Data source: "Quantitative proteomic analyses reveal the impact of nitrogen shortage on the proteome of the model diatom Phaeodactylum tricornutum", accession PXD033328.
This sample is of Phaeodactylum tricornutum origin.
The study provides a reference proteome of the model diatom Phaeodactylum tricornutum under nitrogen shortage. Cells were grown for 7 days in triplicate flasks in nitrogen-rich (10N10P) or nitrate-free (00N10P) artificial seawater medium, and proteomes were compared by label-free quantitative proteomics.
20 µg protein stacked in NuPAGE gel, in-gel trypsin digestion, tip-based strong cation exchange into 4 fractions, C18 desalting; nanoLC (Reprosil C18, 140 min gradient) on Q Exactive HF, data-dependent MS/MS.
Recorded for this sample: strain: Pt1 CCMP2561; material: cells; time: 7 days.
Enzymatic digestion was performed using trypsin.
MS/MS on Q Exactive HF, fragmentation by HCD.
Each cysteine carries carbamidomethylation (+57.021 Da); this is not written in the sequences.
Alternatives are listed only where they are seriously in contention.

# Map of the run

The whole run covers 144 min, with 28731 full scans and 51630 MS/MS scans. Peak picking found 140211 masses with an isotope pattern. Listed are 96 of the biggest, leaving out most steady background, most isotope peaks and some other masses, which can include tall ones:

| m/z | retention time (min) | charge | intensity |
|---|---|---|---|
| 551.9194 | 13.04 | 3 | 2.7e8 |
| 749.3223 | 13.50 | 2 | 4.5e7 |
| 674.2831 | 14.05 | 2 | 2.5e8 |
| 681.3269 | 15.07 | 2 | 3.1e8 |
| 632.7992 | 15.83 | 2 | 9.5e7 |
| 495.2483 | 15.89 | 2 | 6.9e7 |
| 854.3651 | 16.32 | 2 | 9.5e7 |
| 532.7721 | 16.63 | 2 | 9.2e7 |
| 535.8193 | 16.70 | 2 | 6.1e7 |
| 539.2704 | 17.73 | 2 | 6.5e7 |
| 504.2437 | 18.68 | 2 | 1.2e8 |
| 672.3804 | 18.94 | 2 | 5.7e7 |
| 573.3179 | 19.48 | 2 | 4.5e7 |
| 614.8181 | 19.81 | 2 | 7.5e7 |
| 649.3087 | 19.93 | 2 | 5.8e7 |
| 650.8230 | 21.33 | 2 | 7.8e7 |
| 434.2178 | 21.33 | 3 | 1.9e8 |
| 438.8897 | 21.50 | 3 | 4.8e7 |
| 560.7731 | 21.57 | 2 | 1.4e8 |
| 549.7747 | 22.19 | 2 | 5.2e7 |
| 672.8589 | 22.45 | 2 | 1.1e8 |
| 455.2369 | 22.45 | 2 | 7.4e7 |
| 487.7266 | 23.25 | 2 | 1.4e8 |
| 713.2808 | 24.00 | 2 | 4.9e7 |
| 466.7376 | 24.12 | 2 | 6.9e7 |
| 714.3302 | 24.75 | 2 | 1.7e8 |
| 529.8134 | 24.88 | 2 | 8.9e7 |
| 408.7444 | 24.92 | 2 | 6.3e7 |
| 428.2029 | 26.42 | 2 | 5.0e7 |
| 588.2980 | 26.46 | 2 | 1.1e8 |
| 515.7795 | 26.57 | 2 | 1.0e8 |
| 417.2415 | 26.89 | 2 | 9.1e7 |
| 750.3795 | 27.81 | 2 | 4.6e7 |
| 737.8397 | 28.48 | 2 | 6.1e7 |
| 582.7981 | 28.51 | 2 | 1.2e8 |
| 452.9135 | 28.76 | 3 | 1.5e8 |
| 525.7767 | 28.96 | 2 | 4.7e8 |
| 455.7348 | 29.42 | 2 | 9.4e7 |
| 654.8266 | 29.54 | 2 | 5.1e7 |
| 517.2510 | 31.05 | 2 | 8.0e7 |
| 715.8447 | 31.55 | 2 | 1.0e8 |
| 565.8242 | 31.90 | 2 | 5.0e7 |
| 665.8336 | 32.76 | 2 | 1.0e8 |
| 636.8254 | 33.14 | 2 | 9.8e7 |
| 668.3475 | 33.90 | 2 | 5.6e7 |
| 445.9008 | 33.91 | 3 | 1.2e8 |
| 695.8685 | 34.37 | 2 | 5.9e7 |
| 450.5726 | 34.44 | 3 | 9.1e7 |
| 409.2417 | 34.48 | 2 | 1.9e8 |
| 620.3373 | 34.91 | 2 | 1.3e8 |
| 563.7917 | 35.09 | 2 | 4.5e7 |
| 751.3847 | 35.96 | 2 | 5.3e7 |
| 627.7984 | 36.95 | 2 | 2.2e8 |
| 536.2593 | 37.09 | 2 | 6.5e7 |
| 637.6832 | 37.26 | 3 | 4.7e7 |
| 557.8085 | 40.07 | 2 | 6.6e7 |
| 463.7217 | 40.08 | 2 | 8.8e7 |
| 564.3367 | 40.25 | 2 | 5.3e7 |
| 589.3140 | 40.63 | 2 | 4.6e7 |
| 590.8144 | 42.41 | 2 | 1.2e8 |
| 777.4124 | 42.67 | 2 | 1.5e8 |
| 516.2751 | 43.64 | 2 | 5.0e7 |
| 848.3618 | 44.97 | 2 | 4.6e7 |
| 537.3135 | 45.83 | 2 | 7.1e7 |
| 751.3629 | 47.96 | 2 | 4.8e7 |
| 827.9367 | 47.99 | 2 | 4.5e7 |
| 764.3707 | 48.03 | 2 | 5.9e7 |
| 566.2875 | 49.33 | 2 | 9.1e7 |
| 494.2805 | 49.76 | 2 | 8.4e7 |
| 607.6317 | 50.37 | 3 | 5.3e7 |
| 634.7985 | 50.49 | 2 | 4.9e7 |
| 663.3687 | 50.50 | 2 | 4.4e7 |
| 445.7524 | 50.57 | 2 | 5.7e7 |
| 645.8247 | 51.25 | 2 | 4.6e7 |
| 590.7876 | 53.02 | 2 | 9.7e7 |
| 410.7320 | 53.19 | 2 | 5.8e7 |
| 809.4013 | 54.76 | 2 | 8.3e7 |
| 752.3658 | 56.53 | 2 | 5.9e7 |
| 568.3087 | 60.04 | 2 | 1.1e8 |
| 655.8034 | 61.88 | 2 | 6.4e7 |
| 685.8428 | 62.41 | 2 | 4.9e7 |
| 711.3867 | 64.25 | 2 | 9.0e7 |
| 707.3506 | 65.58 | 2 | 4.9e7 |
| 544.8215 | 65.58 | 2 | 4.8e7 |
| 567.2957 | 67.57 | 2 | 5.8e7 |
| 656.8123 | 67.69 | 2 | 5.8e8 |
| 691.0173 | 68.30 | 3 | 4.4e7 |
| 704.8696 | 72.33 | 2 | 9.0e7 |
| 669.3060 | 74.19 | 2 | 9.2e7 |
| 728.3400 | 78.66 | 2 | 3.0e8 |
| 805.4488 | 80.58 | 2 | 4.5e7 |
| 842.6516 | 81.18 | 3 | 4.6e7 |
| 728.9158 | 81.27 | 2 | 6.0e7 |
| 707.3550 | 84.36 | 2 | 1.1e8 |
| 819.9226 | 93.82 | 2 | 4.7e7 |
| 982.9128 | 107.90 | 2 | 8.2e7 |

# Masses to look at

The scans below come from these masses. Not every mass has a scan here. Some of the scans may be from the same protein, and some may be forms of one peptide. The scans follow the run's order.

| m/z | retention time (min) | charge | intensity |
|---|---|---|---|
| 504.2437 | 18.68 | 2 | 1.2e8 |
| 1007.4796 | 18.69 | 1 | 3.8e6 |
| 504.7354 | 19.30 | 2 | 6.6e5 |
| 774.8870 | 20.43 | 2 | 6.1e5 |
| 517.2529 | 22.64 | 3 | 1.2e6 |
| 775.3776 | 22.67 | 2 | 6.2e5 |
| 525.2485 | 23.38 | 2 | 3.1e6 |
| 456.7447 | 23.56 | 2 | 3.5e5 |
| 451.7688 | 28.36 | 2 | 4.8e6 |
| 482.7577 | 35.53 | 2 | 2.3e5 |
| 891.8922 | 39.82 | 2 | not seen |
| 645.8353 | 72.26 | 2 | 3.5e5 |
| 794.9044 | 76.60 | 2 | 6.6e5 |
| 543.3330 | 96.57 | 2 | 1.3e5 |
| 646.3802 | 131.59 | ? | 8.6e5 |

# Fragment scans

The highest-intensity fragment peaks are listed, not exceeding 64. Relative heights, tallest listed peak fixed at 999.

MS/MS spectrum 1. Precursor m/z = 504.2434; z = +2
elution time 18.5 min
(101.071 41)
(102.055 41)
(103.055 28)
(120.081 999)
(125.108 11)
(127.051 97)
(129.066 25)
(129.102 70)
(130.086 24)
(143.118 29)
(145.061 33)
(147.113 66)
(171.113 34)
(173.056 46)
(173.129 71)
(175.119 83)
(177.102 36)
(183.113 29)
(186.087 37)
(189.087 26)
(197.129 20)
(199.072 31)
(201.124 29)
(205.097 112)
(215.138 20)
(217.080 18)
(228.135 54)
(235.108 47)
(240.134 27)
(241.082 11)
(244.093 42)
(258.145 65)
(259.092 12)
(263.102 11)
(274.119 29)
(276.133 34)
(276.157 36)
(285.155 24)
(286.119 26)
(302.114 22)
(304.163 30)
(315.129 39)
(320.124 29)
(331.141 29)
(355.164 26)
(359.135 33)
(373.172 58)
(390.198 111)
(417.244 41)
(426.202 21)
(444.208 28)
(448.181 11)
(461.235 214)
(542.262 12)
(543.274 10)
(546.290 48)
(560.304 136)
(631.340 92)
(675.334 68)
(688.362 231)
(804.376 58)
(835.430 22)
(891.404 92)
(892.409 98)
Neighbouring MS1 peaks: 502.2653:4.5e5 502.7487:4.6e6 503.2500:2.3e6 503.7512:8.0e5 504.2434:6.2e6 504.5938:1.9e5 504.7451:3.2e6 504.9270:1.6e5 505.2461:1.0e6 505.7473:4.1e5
Marked peaks: internal-GA-CO at 101.071, immonium E at 102.055, immonium F at 120.081, internal-GA at 129.066, y(1)-H2O at 129.102, y(1)-NH3 at 130.086, internal-AV-CO at 143.118, a(2) at 145.061, y(1) at 147.113, internal-AV at 171.113, b(2) at 173.056, internal-FG-CO at 177.102, internal-AN at 186.087, internal-FG at 205.097, internal-GAV at 228.135, internal-DF-CO at 235.108, internal-NE at 244.093, y(2)-H2O at 258.145, internal-DF at 263.102, internal-FGA at 276.133, y(2) at 276.157, internal-VAN at 285.155, b(3)-H2O at 302.114, internal-ANE at 315.129, b(3) at 320.124, b(4)-H2O at 359.135, y(3)-NH3 at 373.172, y(3) at 390.198, y(4)-NH3 at 444.208, b(5) at 448.181, y(4) at 461.235, y(5)-NH3 at 543.274, y(5) at 560.304, y(6) at 631.340, y(7) at 688.362, y(8) at 835.430
Putative peptide: GDFGAVANEK, probability 99%
Source protein: Photosystem II Psb31 protein domain-containing protein (PTTT1_LOCUS8987, A0A8J9SXJ5)

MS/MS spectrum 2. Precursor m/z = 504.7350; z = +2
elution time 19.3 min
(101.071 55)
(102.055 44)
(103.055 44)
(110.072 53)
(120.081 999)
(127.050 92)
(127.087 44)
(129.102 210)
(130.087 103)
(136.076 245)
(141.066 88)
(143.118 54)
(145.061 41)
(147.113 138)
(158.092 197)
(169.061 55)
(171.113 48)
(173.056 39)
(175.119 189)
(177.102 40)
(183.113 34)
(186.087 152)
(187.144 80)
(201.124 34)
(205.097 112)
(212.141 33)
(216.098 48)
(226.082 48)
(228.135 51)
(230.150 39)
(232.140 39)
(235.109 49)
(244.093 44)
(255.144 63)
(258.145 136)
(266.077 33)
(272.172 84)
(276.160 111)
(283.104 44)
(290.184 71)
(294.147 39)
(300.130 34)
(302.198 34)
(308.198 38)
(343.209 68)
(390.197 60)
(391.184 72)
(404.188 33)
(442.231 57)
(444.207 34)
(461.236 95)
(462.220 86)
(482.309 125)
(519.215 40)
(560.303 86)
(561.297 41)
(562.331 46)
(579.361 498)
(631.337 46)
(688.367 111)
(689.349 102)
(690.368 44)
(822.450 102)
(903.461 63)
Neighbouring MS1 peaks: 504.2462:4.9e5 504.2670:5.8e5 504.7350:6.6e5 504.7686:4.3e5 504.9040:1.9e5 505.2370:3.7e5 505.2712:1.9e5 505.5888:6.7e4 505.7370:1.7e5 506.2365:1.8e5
Relative to scan 1, this peptide measures about 0.98 Da heavier. The peaks in common include that scan's b(2), y(1) and y(2). Shifted by that mass: that scan's y(3) to 391.184, y(4) to 462.220, y(5) to 561.297, y(7) to 689.349.
Marked peaks: immonium E at 102.055, immonium F at 120.081, y(1)-H2O at 129.102, y(1)-NH3 at 130.087, a(2) at 145.061, y(1) at 147.113, b(2) at 173.056, internal-GAV at 228.135, y(2)-H2O at 258.145, y(2) at 276.160, y(3) at 391.184, y(4)-H2O at 444.207, y(4) at 462.220, y(5) at 561.297, y(7) at 689.349
Putative peptide: GDFGAVAN(+0.98)EK, probability 55%
Source protein: Photosystem II Psb31 protein domain-containing protein (PTTT1_LOCUS8987, A0A8J9SXJ5), if the peptide is right

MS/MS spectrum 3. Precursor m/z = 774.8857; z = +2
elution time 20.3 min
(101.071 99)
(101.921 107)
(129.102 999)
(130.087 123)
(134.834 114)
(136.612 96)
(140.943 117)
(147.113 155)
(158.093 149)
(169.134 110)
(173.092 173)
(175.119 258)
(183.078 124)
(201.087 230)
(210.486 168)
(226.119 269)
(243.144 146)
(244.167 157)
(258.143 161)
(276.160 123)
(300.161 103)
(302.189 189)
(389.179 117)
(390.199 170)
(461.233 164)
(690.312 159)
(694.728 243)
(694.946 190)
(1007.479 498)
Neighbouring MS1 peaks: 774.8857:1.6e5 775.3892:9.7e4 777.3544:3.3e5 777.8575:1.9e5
Relative to scan 1, the neutral mass is about 541.28 Da heavier. Recurring here: scan 1's y(1), y(2), y(3) and y(4).
Marked peaks: y(1)-H2O at 129.102, y(1)-NH3 at 130.087, y(1) at 147.113, a(2) at 173.092, b(2)-H2O at 183.078, b(2) at 201.087, y(2)-H2O at 258.143, y(2) at 276.160, b(3) at 300.161, y(3) at 390.199, y(4) at 461.233, y(10) at 1007.479
Putative peptide: EAVNKGDFGAVANEK, probability 99%
Source protein: Photosystem II Psb31 protein domain-containing protein (PTTT1_LOCUS8987, A0A8J9SXJ5)

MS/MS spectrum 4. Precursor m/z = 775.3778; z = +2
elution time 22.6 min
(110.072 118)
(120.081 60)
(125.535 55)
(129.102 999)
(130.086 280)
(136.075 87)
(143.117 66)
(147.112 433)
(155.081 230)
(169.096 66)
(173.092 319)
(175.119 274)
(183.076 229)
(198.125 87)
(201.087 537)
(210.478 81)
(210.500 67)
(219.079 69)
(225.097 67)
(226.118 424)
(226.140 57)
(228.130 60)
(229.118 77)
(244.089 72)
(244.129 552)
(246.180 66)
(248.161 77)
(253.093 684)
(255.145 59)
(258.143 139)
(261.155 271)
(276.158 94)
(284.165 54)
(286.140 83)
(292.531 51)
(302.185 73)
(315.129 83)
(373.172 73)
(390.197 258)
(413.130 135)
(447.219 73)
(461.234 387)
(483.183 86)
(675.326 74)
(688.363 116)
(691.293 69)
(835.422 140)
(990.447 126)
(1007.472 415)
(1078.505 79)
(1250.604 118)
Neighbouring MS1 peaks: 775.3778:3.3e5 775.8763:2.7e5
Against scan 3, this peptide measures about 0.98 Da heavier. The peaks in common include scan 3's b(2), y(1), y(2), y(3), y(4) and y(10).
Marked peaks: immonium F at 120.081, y(1)-H2O at 129.102, y(1)-NH3 at 130.086, y(1) at 147.112, a(2) at 173.092, b(2)-H2O at 183.076, b(2) at 201.087, internal-N(+0.98)K at 244.129, y(2)-H2O at 258.143, y(2) at 276.158, internal-AVN(+0.98) at 286.140, internal-ANE at 315.129, y(3)-NH3 at 373.172, y(3) at 390.197, y(4) at 461.234, y(13)²⁺ at 675.326, y(7) at 688.363, y(8) at 835.422, b(10) at 990.447, y(10) at 1007.472, y(12) at 1250.604
Putative peptide: EAVN(+0.98)KGDFGAVANEK, probability 99%
Source protein: Photosystem II Psb31 protein domain-containing protein (PTTT1_LOCUS8987, A0A8J9SXJ5)

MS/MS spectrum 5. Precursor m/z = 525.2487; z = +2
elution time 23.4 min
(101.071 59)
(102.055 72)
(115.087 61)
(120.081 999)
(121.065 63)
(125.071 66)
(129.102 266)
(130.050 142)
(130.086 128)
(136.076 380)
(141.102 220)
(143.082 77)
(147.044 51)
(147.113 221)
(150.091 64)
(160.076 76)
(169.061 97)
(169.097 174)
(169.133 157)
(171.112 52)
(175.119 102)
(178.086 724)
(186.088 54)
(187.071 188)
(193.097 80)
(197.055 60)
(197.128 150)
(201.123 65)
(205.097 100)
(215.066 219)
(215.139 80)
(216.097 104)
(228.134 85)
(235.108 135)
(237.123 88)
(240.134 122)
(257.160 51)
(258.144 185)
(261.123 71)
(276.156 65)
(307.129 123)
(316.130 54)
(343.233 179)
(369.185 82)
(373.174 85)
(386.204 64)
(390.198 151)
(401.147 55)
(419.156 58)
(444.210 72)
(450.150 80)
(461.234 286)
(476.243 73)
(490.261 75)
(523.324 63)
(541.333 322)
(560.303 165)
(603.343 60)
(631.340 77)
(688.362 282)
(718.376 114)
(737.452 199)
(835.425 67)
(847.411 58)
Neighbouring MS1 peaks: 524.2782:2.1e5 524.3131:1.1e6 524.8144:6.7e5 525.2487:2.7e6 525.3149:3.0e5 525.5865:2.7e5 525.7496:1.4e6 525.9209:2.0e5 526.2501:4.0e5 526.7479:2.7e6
Against scan 1, this peptide measures about 42.01 Da heavier. The peaks in common include that scan's y(1), y(2), y(3), y(4), y(5), y(6), y(7) and y(8). Shifted by that mass: scan 1's b(2) to 215.066.
Marked peaks: immonium E at 102.055, immonium F at 120.081, y(1)-H2O at 129.102, y(1)-NH3 at 130.086, y(1) at 147.113, a(2) at 187.071, b(2)-H2O at 197.055, b(2) at 215.066, internal-GAV at 228.134, y(2)-H2O at 258.144, y(2) at 276.156, y(3)-NH3 at 373.174, y(3) at 390.198, b(4)-H2O at 401.147, b(4) at 419.156, y(4)-NH3 at 444.210, y(4) at 461.234, y(5) at 560.303, y(6) at 631.340, y(7) at 688.362, y(8) at 835.425
Putative peptide: (+42.01)-GDFGAVANEK, probability 85%
Source protein: Photosystem II Psb31 protein domain-containing protein (PTTT1_LOCUS8987, A0A8J9SXJ5)

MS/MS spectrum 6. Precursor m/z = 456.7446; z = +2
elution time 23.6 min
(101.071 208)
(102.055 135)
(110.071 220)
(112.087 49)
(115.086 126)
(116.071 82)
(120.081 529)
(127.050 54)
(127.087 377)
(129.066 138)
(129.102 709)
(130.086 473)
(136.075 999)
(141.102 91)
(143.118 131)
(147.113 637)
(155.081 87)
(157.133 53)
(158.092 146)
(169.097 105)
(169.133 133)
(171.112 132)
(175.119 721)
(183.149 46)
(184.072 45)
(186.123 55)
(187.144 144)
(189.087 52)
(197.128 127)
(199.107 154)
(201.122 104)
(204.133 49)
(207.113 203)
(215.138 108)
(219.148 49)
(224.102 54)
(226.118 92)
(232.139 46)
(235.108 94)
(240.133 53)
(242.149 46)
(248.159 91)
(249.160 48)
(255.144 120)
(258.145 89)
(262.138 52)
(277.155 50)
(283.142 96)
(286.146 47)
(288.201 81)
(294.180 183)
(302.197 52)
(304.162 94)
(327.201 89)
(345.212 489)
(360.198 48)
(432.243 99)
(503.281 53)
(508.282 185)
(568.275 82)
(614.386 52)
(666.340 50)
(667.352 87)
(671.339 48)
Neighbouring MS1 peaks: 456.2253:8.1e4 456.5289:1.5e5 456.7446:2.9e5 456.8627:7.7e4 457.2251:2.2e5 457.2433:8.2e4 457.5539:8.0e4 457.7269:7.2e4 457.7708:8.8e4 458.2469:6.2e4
Marked peaks: a(2) at 101.071, b(2) at 129.066, y(1)-H2O at 129.102, y(1)-NH3 at 130.086, immonium Y at 136.075, y(1) at 147.113, b(3) at 242.149, y(2) at 248.159, y(3)-H2O at 327.201, y(3) at 345.212, b(5) at 568.275, y(5) at 671.339
Putative peptide: GAIYYPTK, probability 99%
Source protein: Uncharacterized protein (PHATRDRAFT_48974, B7G929)

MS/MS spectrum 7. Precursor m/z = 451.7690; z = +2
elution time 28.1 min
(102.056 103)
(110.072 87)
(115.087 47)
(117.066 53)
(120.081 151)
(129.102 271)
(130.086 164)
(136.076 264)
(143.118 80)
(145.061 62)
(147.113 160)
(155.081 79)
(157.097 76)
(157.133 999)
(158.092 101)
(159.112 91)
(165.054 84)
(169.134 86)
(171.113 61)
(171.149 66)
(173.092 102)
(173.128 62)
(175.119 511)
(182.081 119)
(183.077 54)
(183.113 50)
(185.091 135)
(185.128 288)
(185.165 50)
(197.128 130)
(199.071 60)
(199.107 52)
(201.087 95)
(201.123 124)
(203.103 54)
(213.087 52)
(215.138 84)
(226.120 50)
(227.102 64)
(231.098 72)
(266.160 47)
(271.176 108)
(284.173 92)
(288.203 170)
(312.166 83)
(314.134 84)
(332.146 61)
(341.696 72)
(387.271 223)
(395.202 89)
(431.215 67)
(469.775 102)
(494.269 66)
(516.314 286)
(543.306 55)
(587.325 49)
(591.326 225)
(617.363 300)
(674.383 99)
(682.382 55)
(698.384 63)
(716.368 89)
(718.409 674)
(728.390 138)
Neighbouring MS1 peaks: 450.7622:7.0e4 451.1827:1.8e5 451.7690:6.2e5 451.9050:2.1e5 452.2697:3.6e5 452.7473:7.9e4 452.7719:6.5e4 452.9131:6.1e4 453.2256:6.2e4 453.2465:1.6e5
Marked peaks: immonium E at 102.056, a(2) at 157.133, y(1)-NH3 at 158.092, y(1) at 175.119, internal-TT-H2O at 185.091, b(2) at 185.128, internal-LT-H2O at 197.128, internal-TT at 203.103, internal-TE-H2O at 213.087, internal-LT at 215.138, internal-TE at 231.098, y(2)-NH3 at 271.176, y(2) at 288.203, internal-TTE-H2O at 314.134, internal-TTE at 332.146, y(3) at 387.271, internal-TTEV at 431.215, y(4) at 516.314, y(5) at 617.363, y(6) at 718.409
Putative peptide: ALTTEVIR, probability 99%
Source protein: Large ribosomal subunit protein bL17c (PTTT1_LOCUS1929, A0A8J9SMA6)

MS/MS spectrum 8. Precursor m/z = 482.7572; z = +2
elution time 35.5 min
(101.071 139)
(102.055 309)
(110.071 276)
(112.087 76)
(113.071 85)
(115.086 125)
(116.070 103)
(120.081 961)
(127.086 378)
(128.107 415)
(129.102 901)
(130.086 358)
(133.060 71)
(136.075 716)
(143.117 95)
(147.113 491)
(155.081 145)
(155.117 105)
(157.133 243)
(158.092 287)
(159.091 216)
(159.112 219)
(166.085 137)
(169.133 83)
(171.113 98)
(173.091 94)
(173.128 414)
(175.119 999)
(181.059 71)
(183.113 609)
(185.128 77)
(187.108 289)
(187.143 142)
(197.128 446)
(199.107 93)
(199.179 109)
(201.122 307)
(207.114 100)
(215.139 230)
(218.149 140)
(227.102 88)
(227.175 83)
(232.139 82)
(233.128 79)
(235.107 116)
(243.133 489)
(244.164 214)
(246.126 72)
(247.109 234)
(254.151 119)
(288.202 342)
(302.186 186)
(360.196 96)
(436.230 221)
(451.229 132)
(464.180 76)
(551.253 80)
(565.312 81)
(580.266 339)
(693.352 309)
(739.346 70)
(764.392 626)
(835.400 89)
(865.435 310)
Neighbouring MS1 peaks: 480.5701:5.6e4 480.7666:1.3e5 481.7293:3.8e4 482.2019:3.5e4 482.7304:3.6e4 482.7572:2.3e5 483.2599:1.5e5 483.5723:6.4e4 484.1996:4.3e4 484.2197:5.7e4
Marked peaks: immonium E at 102.055, immonium R-NH3 at 112.087, immonium F at 120.081, y(1)-NH3 at 158.092, a(2) at 173.128, y(1) at 175.119, b(2)-H2O at 183.113, b(2) at 201.122, a(3) at 244.164, b(3)-H2O at 254.151, y(3) at 451.229, y(4) at 580.266, y(5) at 693.352, y(6) at 764.392, y(7) at 865.435
Putative peptide: VTAIEFER, probability 99%
Source protein: IBR domain-containing protein (PTTT1_LOCUS33295, A0A8J9TGJ0)

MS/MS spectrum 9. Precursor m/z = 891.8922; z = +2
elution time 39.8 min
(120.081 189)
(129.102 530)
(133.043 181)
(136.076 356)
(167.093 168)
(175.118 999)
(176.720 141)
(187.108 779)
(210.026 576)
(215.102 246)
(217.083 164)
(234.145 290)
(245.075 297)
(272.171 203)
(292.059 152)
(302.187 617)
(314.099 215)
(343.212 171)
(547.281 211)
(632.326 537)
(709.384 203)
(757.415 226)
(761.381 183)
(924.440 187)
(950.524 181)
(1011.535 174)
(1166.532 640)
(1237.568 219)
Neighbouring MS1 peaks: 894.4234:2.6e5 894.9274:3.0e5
Marked peaks: immonium Y at 136.076, y(1) at 175.118, a(2) at 187.108, b(2) at 215.102, internal-ES at 217.083, internal-DE at 245.075, y(5) at 632.326, y(6) at 761.381, y(7) at 924.440, y(10) at 1166.532, y(11) at 1237.568
Putative peptide: DVDESAGNAYETLNER, probability 90%
Source protein: Uncharacterized protein (PHATRDRAFT_33842, B7FU09)

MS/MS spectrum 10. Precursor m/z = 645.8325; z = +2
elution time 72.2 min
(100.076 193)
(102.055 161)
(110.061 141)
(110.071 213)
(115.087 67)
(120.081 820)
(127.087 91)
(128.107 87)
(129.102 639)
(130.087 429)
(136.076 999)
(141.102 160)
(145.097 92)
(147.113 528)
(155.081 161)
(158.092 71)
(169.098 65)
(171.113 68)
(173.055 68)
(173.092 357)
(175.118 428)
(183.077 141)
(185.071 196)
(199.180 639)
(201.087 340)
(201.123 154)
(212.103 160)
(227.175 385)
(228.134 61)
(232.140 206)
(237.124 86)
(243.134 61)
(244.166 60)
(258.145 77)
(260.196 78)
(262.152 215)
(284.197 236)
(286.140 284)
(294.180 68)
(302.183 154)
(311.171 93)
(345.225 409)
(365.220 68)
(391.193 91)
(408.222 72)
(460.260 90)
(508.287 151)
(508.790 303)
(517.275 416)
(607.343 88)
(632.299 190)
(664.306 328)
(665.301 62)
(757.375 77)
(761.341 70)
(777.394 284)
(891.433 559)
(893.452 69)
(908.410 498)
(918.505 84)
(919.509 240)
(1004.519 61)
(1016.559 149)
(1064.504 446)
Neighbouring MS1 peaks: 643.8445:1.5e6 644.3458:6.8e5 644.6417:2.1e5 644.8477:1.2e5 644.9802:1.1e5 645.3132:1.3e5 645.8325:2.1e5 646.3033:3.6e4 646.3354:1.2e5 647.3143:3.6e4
Marked peaks: immonium E at 102.055, immonium F at 120.081, y(1)-NH3 at 158.092, y(1) at 175.118, a(2) at 199.180, b(2) at 227.175, b(3) at 284.197, internal-DGL at 286.140, y(3) at 345.225, y(5) at 517.275, y(6) at 632.299, y(7) at 761.341, y(8) at 908.410, y(10) at 1064.504
Putative peptide: ILGVFEDGDGLR, probability 90%
Source protein: Uncharacterized protein (PHATRDRAFT_48974, B7G929)

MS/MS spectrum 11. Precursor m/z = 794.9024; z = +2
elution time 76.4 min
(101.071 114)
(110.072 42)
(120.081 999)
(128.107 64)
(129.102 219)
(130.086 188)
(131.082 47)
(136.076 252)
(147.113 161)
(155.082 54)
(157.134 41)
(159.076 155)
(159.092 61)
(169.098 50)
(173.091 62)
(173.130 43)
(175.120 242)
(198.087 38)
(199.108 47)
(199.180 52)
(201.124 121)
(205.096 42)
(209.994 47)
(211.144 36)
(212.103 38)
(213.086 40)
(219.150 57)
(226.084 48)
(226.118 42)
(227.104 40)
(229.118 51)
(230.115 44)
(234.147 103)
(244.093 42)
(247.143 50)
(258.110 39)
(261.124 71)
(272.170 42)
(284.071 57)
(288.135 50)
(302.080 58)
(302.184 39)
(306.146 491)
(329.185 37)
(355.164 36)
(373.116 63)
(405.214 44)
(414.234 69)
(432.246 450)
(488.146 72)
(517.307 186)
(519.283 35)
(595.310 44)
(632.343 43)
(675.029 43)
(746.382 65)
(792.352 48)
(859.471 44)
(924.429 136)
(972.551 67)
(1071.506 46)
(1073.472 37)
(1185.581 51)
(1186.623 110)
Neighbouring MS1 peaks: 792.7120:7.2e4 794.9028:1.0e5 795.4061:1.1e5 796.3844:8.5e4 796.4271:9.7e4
Marked peaks: immonium F at 120.081, y(1)-H2O at 129.102, y(1)-NH3 at 130.086, a(2) at 131.082, immonium Y at 136.076, y(1) at 147.113, b(2) at 159.076, internal-PT at 199.108, internal-FV-CO at 219.150, y(2) at 234.147, internal-FV at 247.143, internal-YP at 261.124, b(3)-H2O at 288.135, b(3) at 306.146, b(4) at 405.214, y(4)-H2O at 414.234, y(4) at 432.246, y(5) at 595.310, y(10) at 1071.506
Putative peptide: SAFVLFNSGAYPTSK, probability 99%
Source protein: Photosystem II Psb31 protein domain-containing protein (PTTT1_LOCUS8987, A0A8J9SXJ5)

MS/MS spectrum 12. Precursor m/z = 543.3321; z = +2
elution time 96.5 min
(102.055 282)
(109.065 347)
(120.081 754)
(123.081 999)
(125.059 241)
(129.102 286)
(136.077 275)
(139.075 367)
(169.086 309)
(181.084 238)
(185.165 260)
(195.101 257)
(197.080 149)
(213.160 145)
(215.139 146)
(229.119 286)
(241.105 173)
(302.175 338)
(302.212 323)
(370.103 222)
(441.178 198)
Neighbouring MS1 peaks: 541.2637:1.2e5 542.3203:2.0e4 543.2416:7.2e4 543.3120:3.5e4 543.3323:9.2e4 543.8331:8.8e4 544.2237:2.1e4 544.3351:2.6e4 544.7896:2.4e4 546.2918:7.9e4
Marked peaks: -
Putative peptide: not identified

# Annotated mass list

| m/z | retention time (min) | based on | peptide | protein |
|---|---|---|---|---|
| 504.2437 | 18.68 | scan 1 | GDFGAVANEK | Photosystem II Psb31 protein domain-containing protein (A0A8J9SXJ5) |
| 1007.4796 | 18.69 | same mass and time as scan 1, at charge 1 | GDFGAVANEK | Photosystem II Psb31 protein domain-containing protein (A0A8J9SXJ5) |
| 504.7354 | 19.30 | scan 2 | GDFGAVAN(+0.98)EK (uncertain) | Photosystem II Psb31 protein domain-containing protein (A0A8J9SXJ5), if the peptide is right |
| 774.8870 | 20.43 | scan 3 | EAVNKGDFGAVANEK | Photosystem II Psb31 protein domain-containing protein (A0A8J9SXJ5) |
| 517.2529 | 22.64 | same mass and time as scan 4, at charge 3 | EAVN(+0.98)KGDFGAVANEK | Photosystem II Psb31 protein domain-containing protein (A0A8J9SXJ5) |
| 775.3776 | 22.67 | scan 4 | EAVN(+0.98)KGDFGAVANEK | Photosystem II Psb31 protein domain-containing protein (A0A8J9SXJ5) |
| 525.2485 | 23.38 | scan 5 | (+42.01)-GDFGAVANEK | Photosystem II Psb31 protein domain-containing protein (A0A8J9SXJ5) |
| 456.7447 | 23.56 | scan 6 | GAIYYPTK | Uncharacterized protein (B7G929) |
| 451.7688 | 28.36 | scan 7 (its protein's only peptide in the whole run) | ALTTEVIR | Large ribosomal subunit protein bL17c (A0A8J9SMA6) (rests on one peptide) |
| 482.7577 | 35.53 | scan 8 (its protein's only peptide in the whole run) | VTAIEFER | IBR domain-containing protein (A0A8J9TGJ0) (rests on one peptide) |
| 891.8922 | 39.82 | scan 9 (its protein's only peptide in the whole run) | DVDESAGNAYETLNER | Uncharacterized protein (B7FU09) (rests on one peptide) |
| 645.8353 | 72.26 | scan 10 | ILGVFEDGDGLR | Uncharacterized protein (B7G929) |
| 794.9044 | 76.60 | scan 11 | SAFVLFNSGAYPTSK | Photosystem II Psb31 protein domain-containing protein (A0A8J9SXJ5) |
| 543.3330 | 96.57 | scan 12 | unknown | - |
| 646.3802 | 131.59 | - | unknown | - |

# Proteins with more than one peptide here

- Scans 1, 3, 4, 5 and 11: 3 peptides of Photosystem II Psb31 protein domain-containing protein (PTTT1_LOCUS8987, A0A8J9SXJ5). These scans cover residues 58-87 of its 159 residues. Scan 2 may belong here too.
- Scans 6 and 10: 2 peptides of Uncharacterized protein (PHATRDRAFT_48974, B7G929). These scans cover residues 298-305 and 359-370 of its 374 residues.